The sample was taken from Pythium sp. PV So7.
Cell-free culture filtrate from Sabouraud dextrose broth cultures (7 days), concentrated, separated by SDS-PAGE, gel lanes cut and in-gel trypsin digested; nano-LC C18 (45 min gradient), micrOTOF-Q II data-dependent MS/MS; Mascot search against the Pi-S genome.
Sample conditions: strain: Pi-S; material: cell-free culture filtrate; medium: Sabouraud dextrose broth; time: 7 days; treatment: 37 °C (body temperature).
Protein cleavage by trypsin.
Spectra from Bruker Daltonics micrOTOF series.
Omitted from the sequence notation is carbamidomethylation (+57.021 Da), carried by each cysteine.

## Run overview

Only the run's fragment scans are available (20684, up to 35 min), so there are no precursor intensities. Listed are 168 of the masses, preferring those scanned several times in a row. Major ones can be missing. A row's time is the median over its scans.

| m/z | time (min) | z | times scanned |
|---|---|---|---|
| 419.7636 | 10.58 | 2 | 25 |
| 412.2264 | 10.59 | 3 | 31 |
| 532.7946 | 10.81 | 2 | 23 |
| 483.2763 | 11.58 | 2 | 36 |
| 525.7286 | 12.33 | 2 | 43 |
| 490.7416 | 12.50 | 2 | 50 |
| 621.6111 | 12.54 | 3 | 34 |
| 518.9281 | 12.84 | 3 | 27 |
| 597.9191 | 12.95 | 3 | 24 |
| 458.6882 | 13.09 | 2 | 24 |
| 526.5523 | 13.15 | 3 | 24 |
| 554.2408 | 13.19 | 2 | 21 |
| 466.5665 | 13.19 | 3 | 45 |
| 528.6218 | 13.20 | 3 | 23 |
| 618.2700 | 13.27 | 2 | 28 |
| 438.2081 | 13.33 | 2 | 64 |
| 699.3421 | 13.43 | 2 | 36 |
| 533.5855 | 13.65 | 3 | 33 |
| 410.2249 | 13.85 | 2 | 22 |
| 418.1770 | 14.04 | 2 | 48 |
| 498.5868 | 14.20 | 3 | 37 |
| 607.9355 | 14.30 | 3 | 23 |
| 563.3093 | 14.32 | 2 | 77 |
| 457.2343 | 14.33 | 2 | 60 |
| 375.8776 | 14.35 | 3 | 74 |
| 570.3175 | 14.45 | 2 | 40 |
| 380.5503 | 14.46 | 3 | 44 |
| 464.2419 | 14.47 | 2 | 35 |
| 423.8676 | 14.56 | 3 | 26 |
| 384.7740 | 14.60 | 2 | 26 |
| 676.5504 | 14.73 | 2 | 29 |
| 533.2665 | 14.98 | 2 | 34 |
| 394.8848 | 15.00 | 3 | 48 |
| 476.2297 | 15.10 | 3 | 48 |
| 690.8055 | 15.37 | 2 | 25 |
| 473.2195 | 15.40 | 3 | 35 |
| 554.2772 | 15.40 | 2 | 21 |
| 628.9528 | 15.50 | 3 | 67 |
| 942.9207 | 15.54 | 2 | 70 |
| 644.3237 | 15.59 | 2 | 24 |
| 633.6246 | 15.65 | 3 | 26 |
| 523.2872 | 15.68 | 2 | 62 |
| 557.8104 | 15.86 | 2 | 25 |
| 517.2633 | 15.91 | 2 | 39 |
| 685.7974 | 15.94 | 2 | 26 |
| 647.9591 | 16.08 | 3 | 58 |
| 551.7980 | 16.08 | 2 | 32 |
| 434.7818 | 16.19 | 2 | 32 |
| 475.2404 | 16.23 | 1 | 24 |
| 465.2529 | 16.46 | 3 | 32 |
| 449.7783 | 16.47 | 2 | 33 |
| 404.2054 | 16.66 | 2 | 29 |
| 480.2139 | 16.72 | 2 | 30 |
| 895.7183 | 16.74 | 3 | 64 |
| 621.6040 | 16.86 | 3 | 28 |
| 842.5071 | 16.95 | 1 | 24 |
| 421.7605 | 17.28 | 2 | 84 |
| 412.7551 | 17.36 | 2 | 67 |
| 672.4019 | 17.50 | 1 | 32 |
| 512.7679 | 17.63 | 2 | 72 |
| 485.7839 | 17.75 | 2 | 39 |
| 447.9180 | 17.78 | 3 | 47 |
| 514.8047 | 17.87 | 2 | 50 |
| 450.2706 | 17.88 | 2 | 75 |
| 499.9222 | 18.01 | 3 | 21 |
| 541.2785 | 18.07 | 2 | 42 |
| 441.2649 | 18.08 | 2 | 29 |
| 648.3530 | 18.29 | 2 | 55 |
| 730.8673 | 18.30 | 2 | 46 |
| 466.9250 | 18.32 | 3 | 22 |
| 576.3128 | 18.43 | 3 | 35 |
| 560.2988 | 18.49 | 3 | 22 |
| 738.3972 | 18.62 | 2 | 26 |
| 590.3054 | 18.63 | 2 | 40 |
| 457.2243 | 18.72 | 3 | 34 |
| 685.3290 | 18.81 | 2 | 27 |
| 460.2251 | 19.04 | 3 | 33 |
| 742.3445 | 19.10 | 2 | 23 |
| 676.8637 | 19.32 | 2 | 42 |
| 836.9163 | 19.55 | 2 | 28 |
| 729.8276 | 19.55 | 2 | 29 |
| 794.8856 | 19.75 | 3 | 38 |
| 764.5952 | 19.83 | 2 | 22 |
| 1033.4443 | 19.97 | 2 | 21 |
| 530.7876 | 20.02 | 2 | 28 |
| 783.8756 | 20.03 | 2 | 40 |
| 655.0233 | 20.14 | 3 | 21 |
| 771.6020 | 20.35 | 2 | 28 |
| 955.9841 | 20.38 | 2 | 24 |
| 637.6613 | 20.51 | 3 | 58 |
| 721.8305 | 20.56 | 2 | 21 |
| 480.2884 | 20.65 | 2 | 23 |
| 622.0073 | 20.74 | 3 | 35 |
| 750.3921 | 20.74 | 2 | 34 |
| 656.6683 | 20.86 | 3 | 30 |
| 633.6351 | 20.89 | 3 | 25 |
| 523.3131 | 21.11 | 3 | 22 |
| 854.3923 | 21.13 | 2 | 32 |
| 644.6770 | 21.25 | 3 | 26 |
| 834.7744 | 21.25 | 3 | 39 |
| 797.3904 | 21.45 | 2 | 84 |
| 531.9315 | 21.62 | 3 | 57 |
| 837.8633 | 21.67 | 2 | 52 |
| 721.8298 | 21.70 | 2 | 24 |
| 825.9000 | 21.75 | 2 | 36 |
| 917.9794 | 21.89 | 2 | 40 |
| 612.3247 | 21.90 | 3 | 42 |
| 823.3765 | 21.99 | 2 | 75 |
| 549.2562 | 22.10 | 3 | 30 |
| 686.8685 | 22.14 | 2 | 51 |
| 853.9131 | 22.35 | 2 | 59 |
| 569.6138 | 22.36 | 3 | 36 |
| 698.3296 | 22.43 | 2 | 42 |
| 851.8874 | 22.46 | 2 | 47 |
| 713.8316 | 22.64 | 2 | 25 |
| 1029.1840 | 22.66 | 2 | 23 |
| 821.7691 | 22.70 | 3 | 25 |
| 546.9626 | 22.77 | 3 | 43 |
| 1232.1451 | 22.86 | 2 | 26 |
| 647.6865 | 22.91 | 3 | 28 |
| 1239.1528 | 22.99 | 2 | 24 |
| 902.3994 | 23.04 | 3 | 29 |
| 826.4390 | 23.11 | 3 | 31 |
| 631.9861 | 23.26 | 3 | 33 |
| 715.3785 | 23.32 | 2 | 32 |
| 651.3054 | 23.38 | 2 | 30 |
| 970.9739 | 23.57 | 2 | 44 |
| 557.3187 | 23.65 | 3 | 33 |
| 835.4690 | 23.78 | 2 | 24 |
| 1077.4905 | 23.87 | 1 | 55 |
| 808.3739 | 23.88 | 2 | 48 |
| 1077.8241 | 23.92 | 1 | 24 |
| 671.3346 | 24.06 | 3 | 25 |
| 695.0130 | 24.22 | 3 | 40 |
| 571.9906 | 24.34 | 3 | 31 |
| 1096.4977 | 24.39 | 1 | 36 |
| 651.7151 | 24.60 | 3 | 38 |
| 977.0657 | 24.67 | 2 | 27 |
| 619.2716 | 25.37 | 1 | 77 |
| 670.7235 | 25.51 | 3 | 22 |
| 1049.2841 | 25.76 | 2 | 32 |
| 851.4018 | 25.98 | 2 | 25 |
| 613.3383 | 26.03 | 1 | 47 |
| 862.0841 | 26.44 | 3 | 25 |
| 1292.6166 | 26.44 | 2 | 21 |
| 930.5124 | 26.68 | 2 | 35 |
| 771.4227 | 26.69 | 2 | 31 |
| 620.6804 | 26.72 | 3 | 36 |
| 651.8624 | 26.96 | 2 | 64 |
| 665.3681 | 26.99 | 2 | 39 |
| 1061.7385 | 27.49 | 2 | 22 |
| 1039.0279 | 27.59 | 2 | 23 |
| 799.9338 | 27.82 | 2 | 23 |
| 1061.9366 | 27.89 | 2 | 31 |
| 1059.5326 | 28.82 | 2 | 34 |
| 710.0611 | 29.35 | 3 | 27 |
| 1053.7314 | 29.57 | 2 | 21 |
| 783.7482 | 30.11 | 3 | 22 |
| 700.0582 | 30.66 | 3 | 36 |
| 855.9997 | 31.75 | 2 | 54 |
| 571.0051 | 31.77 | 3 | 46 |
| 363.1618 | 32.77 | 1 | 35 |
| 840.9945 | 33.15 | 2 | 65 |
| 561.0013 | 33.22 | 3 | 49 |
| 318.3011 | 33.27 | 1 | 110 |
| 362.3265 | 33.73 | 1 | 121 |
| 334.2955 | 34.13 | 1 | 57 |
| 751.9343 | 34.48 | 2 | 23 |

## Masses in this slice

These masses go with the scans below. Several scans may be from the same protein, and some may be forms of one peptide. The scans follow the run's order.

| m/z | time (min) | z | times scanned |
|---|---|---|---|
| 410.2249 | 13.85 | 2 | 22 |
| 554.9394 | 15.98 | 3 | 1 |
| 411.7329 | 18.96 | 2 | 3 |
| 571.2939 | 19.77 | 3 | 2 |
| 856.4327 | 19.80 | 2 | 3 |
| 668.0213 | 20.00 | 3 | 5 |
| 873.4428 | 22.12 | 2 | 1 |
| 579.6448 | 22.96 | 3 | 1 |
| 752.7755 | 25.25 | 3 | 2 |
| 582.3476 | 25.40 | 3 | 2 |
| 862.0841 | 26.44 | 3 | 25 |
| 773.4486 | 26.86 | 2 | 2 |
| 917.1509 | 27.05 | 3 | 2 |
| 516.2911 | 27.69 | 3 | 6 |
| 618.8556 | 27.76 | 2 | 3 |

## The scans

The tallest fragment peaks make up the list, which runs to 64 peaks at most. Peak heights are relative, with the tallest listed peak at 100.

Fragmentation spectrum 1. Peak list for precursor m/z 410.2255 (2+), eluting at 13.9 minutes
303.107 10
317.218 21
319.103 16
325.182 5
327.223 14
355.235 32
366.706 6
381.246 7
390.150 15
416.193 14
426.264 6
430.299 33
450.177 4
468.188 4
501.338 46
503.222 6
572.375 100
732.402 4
Proposed sequence: SAACLIGK, 35%; or something else, 65%
From: Photolyase/cryptochrome alpha/beta domain-containing protein (P43SY_003938, A0AAD5MA01, Pythium insidiosum), if the peptide is right
Annotated peaks: y3 at 317.22 | y4 at 430.30 | y7 at 732.40 | y7++ at 366.71 | b4 at 390.15 | b5 at 503.22 | int(AACL) at 416.19

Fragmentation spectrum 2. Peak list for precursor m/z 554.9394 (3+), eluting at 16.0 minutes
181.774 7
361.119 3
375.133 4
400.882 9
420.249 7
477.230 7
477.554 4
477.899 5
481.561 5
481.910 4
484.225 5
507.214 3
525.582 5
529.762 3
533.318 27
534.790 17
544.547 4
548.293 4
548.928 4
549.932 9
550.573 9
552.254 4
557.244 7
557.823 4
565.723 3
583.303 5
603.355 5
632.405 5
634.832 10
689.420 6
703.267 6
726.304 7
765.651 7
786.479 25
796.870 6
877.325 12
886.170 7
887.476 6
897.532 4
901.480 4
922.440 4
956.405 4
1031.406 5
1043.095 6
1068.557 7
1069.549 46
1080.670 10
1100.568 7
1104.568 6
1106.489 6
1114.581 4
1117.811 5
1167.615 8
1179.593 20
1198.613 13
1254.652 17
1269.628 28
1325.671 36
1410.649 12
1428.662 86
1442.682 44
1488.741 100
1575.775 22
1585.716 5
Proposed sequence: SSYASHEDPGVISVSK, 99%
From: Transaldolase (P43SY_006196, A0AAD5LJ04, Pythium insidiosum)
Annotated peaks: y4 at 420.25 | y6 at 632.41 | y7 at 689.42 | y8 at 786.48 | y11 at 1167.62 | y12 at 1254.65 | y13 at 1325.67 | y14 at 1488.74 | y15 at 1575.78 | b8 at 877.33 | b10 at 1031.41 | b10-H2O++ at 507.21 | precursor-H2O+++ at 548.93

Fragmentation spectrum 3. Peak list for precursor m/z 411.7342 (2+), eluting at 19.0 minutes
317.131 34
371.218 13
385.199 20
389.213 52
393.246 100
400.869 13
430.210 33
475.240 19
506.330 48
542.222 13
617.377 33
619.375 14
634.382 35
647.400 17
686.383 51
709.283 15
Proposed sequence: GMQIFVK, 95%
From: Ubiquitin-like domain-containing protein (Poli38472_006729, A0A8K1C5A6, Pythium oligandrum)
Annotated peaks: y3 at 393.25 | y4 at 506.33 | y5 at 634.38 | b4 at 430.21 | int(QIF) at 389.21

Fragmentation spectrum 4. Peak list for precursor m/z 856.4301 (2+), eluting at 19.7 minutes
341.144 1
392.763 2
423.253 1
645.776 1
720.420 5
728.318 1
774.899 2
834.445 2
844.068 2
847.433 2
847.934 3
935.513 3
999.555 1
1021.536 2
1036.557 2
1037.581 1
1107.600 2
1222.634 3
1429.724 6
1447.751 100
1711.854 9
Proposed sequence: YTPQDATTNPSLLYK, 99%
From: Transaldolase (P43SY_006196, A0AAD5LJ04, Pythium insidiosum)
Annotated peaks: y3 at 423.25 | y6 at 720.42 | y8 at 935.51 | y9 at 1036.56 | y10 at 1107.60 | y11 at 1222.63 | y13 at 1447.75 | y14++ at 774.90 | y13-H2O at 1429.72 | precursor-H2O++ at 847.43 | precursor at 1711.85 | int(PQD) at 341.14 | precursor-H2O++ isotope at 847.93

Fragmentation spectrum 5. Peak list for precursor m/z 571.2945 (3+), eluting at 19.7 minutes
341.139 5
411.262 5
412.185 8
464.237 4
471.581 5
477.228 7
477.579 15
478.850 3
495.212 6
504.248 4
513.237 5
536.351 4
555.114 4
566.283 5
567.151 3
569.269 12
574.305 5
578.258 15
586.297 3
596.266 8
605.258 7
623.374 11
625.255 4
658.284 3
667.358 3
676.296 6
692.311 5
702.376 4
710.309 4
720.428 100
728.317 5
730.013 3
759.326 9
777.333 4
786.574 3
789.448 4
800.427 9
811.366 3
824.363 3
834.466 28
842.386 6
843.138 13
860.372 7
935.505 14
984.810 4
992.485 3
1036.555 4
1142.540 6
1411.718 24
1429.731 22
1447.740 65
The same neutral mass as scan 4, in a different charge state and at about the same time. Shared peaks include that scan's y6, y8, y9 and y13.
Proposed sequence: YTPQDATTNPSLLYK, 99%
From: Transaldolase (P43SY_006196, A0AAD5LJ04, Pythium insidiosum)
Annotated peaks: y4 at 536.35 | y5 at 623.37 | y6 at 720.43 | y7 at 834.47 | y8 at 935.51 | y9 at 1036.56 | y13 at 1447.74 | b5 at 605.26 | b6 at 676.30 | b7 at 777.33 | y13-H2O at 1429.73 | b6-H2O at 658.28 | b7-H2O at 759.33 | b8-H2O at 860.37 | int(PSLL) at 411.26 | int(PQDA) at 412.19

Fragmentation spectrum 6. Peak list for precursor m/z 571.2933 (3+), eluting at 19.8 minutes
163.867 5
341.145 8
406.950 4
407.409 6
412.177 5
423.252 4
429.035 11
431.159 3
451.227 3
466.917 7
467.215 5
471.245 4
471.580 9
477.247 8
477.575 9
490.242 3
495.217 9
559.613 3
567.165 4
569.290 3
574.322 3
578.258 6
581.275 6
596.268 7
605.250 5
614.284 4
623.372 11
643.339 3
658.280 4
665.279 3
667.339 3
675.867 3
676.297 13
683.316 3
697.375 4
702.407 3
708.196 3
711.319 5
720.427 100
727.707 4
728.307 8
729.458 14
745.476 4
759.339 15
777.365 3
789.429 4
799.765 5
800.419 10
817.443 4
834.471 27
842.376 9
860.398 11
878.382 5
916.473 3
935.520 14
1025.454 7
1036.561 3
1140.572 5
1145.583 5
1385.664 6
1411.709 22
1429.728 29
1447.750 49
Same precursor as scan 5 and at about the same time. The peaks in common include that scan's b5, b6, y5, y6, y7, y8, y9 and y13.
Proposed sequence: YTPQDATTNPSLLYK, 99%
From: Transaldolase (P43SY_006196, A0AAD5LJ04, Pythium insidiosum)
Annotated peaks: y3 at 423.25 | y5 at 623.37 | y6 at 720.43 | y7 at 834.47 | y8 at 935.52 | y9 at 1036.56 | y13 at 1447.75 | b5 at 605.25 | b6 at 676.30 | b8 at 878.38 | y6-H2O at 702.41 | y7-NH3 at 817.44 | y12-NH3++ at 667.34 | y13-H2O at 1429.73 | b6-H2O at 658.28 | b7-H2O at 759.34 | b13-NH3 at 1385.66 | int(PQD) at 341.15 | int(PSLLY) at 574.32

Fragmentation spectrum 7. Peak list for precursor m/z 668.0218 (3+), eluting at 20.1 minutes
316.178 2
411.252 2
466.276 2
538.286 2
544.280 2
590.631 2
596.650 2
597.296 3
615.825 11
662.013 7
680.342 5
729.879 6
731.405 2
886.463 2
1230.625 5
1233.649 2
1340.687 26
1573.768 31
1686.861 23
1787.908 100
Proposed sequence: TITLDVEPSDSIDNVKQK, 90%
From: Ubiquitin-like domain-containing protein (Poli38472_006729, A0A8K1C5A6, Pythium oligandrum)
Annotated peaks: y6 at 731.41 | y11 at 1230.63 | y11++ at 615.83 | y12++ at 680.34 | y13++ at 729.88 | y14 at 1573.77 | y15 at 1686.86 | y16 at 1787.91 | precursor-H2O+++ at 662.01

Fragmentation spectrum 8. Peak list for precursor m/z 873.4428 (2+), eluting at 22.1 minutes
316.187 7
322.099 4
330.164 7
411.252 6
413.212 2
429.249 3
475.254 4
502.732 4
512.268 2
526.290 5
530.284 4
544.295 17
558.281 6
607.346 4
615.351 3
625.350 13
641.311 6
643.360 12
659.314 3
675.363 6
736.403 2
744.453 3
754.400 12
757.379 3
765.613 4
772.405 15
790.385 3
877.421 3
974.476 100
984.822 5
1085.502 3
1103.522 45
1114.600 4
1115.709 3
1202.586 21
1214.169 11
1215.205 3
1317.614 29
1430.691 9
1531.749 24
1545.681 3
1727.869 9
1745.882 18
Against scan 7, the neutral mass is about 256.17 Da lighter. Shifted by that mass: that scan's y14 to 1317.61 (y12 here), y15 to 1430.69 (y13 here), y16 to 1531.75 (y14 here).
Proposed sequence: TITLDVEPSDSIDNVK, 99%
From: Ubiquitin-like domain-containing protein (Poli38472_006729, A0A8K1C5A6, Pythium oligandrum)
Annotated peaks: y4 at 475.25 | y6 at 675.36 | y7 at 790.39 | y8 at 877.42 | y9 at 974.48 | y10 at 1103.52 | y11 at 1202.59 | y12 at 1317.61 | y12++ at 659.31 | y13 at 1430.69 | y14 at 1531.75 | b3 at 316.19 | b5 at 544.30 | b6 at 643.36 | b7 at 772.41 | y10-H2O at 1085.50 | y14-H2O++ at 757.38 | b5-H2O at 526.29 | b6-H2O at 625.35 | b7-H2O at 754.40 | precursor at 1745.88 | int(TLD) at 330.16

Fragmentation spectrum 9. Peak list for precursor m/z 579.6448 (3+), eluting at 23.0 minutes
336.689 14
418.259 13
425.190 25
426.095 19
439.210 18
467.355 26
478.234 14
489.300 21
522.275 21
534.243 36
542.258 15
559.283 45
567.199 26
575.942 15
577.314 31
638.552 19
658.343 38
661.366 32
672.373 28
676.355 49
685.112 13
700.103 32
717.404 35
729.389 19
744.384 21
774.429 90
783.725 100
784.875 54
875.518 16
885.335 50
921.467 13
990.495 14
Proposed sequence: QFTTVVADTGDIASIAK, 90%
From: Transaldolase (P43SY_006196, A0AAD5LJ04, Pythium insidiosum)
Annotated peaks: y4 at 418.26 | y5 at 489.30 | y7 at 717.40 | y8 at 774.43 | y10 at 990.50 | b6 at 676.36 | y11-H2O++ at 522.28 | b5-H2O at 559.28 | b6-H2O at 658.34 | b7-H2O at 729.39

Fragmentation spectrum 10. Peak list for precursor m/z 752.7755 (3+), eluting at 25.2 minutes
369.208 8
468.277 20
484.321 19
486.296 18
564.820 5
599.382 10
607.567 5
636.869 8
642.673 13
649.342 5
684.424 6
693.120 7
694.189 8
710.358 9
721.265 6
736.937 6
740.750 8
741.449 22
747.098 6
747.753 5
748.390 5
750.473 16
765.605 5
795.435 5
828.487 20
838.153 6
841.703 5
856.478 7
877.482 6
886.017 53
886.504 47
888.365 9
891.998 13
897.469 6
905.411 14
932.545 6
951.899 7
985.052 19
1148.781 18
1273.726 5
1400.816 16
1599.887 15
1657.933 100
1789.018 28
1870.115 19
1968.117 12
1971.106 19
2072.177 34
Proposed sequence: AITTVLGEAKPFSISGSLPLVR, 90%
From: Peptidase M20 dimerisation domain-containing protein (P43SY_001864, A0AAD5LZX8, Pythium insidiosum)
Annotated peaks: y4 at 484.32 | y7 at 741.45 | y8 at 828.49 | y12++ at 636.87 | y13 at 1400.82 | y16 at 1657.93 | y17++ at 886.02 | y18 at 1870.12 | y19 at 1971.11 | y20 at 2072.18 | b5 at 486.30 | b6 at 599.38 | b9 at 856.48 | y17-NH3++ at 877.48 | b4-H2O at 369.21 | b5-H2O at 468.28 | precursor-NH3+++ at 747.10

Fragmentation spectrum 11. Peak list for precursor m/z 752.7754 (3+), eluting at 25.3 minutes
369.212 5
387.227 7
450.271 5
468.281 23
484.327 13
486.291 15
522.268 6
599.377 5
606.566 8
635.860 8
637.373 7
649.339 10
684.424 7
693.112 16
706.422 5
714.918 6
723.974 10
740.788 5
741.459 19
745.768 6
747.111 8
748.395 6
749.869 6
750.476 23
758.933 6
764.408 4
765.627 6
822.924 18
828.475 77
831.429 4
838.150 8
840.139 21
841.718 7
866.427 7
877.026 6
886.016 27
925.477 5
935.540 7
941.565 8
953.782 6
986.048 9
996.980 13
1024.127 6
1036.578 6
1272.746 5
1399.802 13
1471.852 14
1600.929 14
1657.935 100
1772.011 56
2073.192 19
Same precursor as scan 10 and at about the same time. Shared peaks include scan 10's b5, b6, y4, y7, y16 and y17++.
Proposed sequence: AITTVLGEAKPFSISGSLPLVR, 99%
From: Peptidase M20 dimerisation domain-containing protein (P43SY_001864, A0AAD5LZX8, Pythium insidiosum)
Annotated peaks: y4 at 484.33 | y7 at 741.46 | y9 at 941.57 | y12 at 1272.75 | y14 at 1471.85 | y15 at 1600.93 | y16 at 1657.94 | y17++ at 886.02 | y18++ at 935.54 | y19++ at 986.05 | y20++ at 1036.58 | b4 at 387.23 | b5 at 486.29 | b6 at 599.38 | b14++ at 714.92 | b4-H2O at 369.21 | b5-H2O at 468.28

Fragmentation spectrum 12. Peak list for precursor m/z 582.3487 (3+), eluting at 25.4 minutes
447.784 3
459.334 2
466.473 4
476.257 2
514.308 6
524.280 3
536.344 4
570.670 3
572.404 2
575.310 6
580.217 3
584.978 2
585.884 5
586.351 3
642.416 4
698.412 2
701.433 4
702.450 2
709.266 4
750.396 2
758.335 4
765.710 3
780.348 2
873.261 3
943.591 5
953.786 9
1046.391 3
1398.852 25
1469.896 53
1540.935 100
Proposed sequence: GFAADIVKLEEILKAK, 99%
From: Transaldolase (P43SY_006196, A0AAD5LJ04, Pythium insidiosum)
Annotated peaks: y4 at 459.33 | y5 at 572.40 | y8 at 943.59 | y9++ at 536.34 | y10++ at 585.88 | y11++ at 642.42 | y12 at 1398.85 | y13 at 1469.90 | y14 at 1540.94

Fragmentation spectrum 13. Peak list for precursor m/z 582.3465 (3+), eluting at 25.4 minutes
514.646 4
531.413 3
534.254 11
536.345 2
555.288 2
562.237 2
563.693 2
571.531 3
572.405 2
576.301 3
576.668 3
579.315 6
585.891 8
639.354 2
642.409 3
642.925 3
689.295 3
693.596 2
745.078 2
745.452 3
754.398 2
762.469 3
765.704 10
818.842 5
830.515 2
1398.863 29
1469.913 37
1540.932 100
Same precursor as scan 12 and at about the same time. The peaks in common include scan 12's y5, y9++, y11++, y12, y13 and y14.
Proposed sequence: GFAADIVKLEEILKAK, 90%
From: Transaldolase (P43SY_006196, A0AAD5LJ04, Pythium insidiosum)
Annotated peaks: y5 at 572.41 | y7 at 830.52 | y9++ at 536.35 | y11++ at 642.41 | y12 at 1398.86 | y13 at 1469.91 | y14 at 1540.93 | y14-NH3++ at 762.47 | precursor-NH3+++ at 576.67

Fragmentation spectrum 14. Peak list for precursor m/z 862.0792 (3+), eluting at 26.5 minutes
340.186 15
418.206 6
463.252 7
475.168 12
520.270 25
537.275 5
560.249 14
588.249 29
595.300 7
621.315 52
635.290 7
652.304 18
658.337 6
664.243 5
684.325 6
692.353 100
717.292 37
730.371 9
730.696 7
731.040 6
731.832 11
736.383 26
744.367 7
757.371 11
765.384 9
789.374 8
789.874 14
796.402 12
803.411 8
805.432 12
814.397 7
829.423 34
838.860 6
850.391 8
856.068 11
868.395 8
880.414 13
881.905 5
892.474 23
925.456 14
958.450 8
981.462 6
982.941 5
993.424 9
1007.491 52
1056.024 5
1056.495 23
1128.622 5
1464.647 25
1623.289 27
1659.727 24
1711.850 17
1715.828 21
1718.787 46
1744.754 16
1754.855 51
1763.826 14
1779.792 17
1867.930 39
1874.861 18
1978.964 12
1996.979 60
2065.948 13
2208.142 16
Proposed sequence: no peptide assigned

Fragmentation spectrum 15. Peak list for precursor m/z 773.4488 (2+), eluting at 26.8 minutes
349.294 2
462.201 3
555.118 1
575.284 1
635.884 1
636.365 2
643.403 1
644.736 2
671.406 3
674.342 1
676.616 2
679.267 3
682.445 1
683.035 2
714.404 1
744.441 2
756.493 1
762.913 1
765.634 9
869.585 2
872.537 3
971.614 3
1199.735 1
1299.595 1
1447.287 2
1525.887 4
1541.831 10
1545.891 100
Proposed sequence: GFAADIVKLEEILK, 90%
From: Transaldolase (P43SY_006196, A0AAD5LJ04, Pythium insidiosum)
Annotated peaks: y6 at 744.44 | y7 at 872.54 | y8 at 971.61 | y10 at 1199.74 | y11++ at 635.88 | y12++ at 671.41 | b5 at 462.20 | b6 at 575.28 | b7 at 674.34 | precursor at 1545.89

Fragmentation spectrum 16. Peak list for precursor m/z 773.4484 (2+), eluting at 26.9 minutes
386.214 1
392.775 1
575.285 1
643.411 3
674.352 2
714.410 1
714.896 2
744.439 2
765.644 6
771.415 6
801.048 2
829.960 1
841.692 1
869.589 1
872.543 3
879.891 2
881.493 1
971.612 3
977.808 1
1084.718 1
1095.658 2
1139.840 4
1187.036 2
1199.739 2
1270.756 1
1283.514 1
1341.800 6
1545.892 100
Same precursor as scan 15 and at about the same time. Shared peaks include scan 15's b6, b7, y6, y7, y8 and y10.
Proposed sequence: GFAADIVKLEEILK, 90%
From: Transaldolase (P43SY_006196, A0AAD5LJ04, Pythium insidiosum)
Annotated peaks: y6 at 744.44 | y7 at 872.54 | y8 at 971.61 | y9 at 1084.72 | y10 at 1199.74 | y11 at 1270.76 | y12 at 1341.80 | b6 at 575.29 | b7 at 674.35 | precursor at 1545.89

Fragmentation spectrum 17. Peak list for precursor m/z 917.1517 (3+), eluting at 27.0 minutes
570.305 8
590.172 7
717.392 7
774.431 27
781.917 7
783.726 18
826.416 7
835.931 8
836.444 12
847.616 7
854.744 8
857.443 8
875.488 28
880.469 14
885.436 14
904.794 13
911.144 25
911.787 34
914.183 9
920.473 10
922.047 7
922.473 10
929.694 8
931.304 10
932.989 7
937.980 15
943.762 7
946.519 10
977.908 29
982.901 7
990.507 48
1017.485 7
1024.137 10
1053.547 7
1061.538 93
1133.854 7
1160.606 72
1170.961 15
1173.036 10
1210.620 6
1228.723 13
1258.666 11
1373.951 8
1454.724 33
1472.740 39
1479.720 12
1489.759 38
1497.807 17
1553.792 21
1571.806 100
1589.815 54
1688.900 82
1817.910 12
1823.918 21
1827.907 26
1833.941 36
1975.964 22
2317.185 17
Compared with scan 9, the neutral mass is about 1012.52 Da heavier. Shared peaks include scan 9's y8 and y10. Shifted by that mass: that scan's b6 to 1688.90 (b15 here).
Proposed sequence: EASQLDQLKQFTTVVADTGDIASIAK, 60%; or something else, 40%
From: Transaldolase (P43SY_006196, A0AAD5LJ04, Pythium insidiosum), if the peptide is right
Annotated peaks: y8 at 774.43 | y9 at 875.49 | y10 at 990.51 | y11 at 1061.54 | y12 at 1160.61 | y18++ at 932.99 | b8 at 885.44 | b14 at 1589.82 | b15 at 1688.90 | b16++ at 880.47 | b17++ at 937.98 | b18 at 1975.96 | y22-NH3 at 2317.19 | b13-H2O at 1472.74 | b14-H2O at 1571.81 | b15-H2O++ at 835.93 | b15-NH3++ at 836.44 | precursor-H2O+++ at 911.14

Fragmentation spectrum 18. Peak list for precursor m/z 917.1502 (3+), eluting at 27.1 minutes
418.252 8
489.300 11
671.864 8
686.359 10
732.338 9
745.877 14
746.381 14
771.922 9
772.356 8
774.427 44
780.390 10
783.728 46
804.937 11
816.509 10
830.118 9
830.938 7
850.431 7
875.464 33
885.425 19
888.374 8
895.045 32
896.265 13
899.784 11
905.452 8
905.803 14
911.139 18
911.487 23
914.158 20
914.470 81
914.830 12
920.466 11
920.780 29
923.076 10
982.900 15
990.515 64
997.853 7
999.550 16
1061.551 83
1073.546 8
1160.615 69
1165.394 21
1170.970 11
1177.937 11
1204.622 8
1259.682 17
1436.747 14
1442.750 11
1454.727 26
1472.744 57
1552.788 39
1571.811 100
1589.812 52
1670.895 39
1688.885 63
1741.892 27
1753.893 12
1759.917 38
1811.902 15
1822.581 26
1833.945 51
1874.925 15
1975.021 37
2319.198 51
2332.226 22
Against scan 9, this peptide measures about 1012.52 Da heavier. Shared peaks include scan 9's y5, y8 and y10. Moved by the same mass: that scan's b6 to 1688.89 (b15 here).
Proposed sequence: EASQLDQLKQFTTVVADTGDIASIAK, 90%
From: Transaldolase (P43SY_006196, A0AAD5LJ04, Pythium insidiosum)
Annotated peaks: y5 at 489.30 | y8 at 774.43 | y10 at 990.52 | y11 at 1061.55 | y12 at 1160.62 | y13 at 1259.68 | y16++ at 804.94 | b7 at 772.36 | b8 at 885.43 | b13++ at 745.88 | b14 at 1589.81 | b15 at 1688.89 | b16 at 1759.92 | b17 at 1874.93 | y14-H2O++ at 671.86 | b12-H2O++ at 686.36 | b13-H2O at 1472.74 | b14-H2O at 1571.81 | b15-H2O at 1670.90 | b16-H2O at 1741.89 | precursor-H2O+++ at 911.14 | precursor-NH3+++ at 911.49 | b13++ isotope at 746.38

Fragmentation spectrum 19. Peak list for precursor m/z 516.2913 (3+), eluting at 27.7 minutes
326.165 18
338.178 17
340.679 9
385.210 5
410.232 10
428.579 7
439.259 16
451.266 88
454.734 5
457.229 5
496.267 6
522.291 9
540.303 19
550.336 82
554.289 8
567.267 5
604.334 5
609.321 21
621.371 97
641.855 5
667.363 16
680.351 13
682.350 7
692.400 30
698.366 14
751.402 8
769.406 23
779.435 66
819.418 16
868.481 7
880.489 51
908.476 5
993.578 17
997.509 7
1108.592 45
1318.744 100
Proposed sequence: not identified

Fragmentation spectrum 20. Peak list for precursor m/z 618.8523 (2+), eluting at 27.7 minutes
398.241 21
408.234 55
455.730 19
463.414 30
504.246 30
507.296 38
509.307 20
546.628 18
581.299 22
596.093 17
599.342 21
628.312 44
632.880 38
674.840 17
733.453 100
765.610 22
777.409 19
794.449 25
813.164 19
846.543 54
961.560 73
Proposed sequence: AGFDLILVGFGK, 85%; or something else, 15%
From: Peptidase M20 dimerisation domain-containing protein (P43SY_001864, A0AAD5LZX8, Pythium insidiosum)
Annotated peaks: y5 at 507.30 | y7 at 733.45 | y8 at 846.54 | y9 at 961.56 | b5 at 504.25

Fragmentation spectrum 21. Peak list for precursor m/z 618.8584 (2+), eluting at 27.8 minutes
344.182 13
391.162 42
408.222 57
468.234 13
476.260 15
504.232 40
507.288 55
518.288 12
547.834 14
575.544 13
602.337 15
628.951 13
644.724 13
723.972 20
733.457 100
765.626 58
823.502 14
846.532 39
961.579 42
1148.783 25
Same precursor as scan 20 and at about the same time. The peaks in common include that scan's y5, y7, y8 and y9.
Proposed sequence: AGFDLILVGFGK, 90%
From: Peptidase M20 dimerisation domain-containing protein (P43SY_001864, A0AAD5LZX8, Pythium insidiosum)
Annotated peaks: y4 at 408.22 | y5 at 507.29 | y7 at 733.46 | y8 at 846.53 | y9 at 961.58 | b4 at 391.16

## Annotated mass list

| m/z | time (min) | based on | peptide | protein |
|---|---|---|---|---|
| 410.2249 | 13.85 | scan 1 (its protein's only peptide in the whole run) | SAACLIGK (only a guess) | Photolyase/cryptochrome alpha/beta domain-containing protein (A0AAD5MA01), if the peptide is right (rests on one peptide) |
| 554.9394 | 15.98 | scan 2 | SSYASHEDPGVISVSK | Transaldolase (A0AAD5LJ04) |
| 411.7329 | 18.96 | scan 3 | GMQIFVK | Ubiquitin-like domain-containing protein (A0A8K1C5A6) |
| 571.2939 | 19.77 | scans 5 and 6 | YTPQDATTNPSLLYK | Transaldolase (A0AAD5LJ04) |
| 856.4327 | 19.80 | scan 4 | YTPQDATTNPSLLYK | Transaldolase (A0AAD5LJ04) |
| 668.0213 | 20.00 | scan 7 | TITLDVEPSDSIDNVKQK | Ubiquitin-like domain-containing protein (A0A8K1C5A6) |
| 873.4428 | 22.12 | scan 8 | TITLDVEPSDSIDNVK | Ubiquitin-like domain-containing protein (A0A8K1C5A6) |
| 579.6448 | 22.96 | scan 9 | QFTTVVADTGDIASIAK | Transaldolase (A0AAD5LJ04) |
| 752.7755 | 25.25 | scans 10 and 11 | AITTVLGEAKPFSISGSLPLVR | Peptidase M20 dimerisation domain-containing protein (A0AAD5LZX8) |
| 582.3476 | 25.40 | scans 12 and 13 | GFAADIVKLEEILKAK | Transaldolase (A0AAD5LJ04) |
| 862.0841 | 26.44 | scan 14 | not assigned | - |
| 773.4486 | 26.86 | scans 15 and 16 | GFAADIVKLEEILK | Transaldolase (A0AAD5LJ04) |
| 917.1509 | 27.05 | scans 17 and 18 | EASQLDQLKQFTTVVADTGDIASIAK | Transaldolase (A0AAD5LJ04) |
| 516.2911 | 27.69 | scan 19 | not assigned | - |
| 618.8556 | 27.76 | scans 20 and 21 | AGFDLILVGFGK | Peptidase M20 dimerisation domain-containing protein (A0AAD5LZX8) |

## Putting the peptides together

- Scans 2, 4, 5, 6, 9, 12, 13, 15, 16 and 18: 6 peptides of Transaldolase (P43SY_006196, A0AAD5LJ04, Pythium insidiosum). These scans cover residues 11-51, 205-220 and 316-331 of its 334 residues. Scan 17 may belong here too.
- Scans 3, 7 and 8: 3 peptides of Ubiquitin-like domain-containing protein (Poli38472_006729, A0A8K1C5A6, Pythium oligandrum). These scans cover residues 12-29 and 76-82 of its 381 residues.
- Scans 10, 11, 20 and 21: 2 peptides of Peptidase M20 dimerisation domain-containing protein (P43SY_001864, A0AAD5LZX8, Pythium insidiosum). These scans cover residues 371-392 and 397-408 of its 443 residues.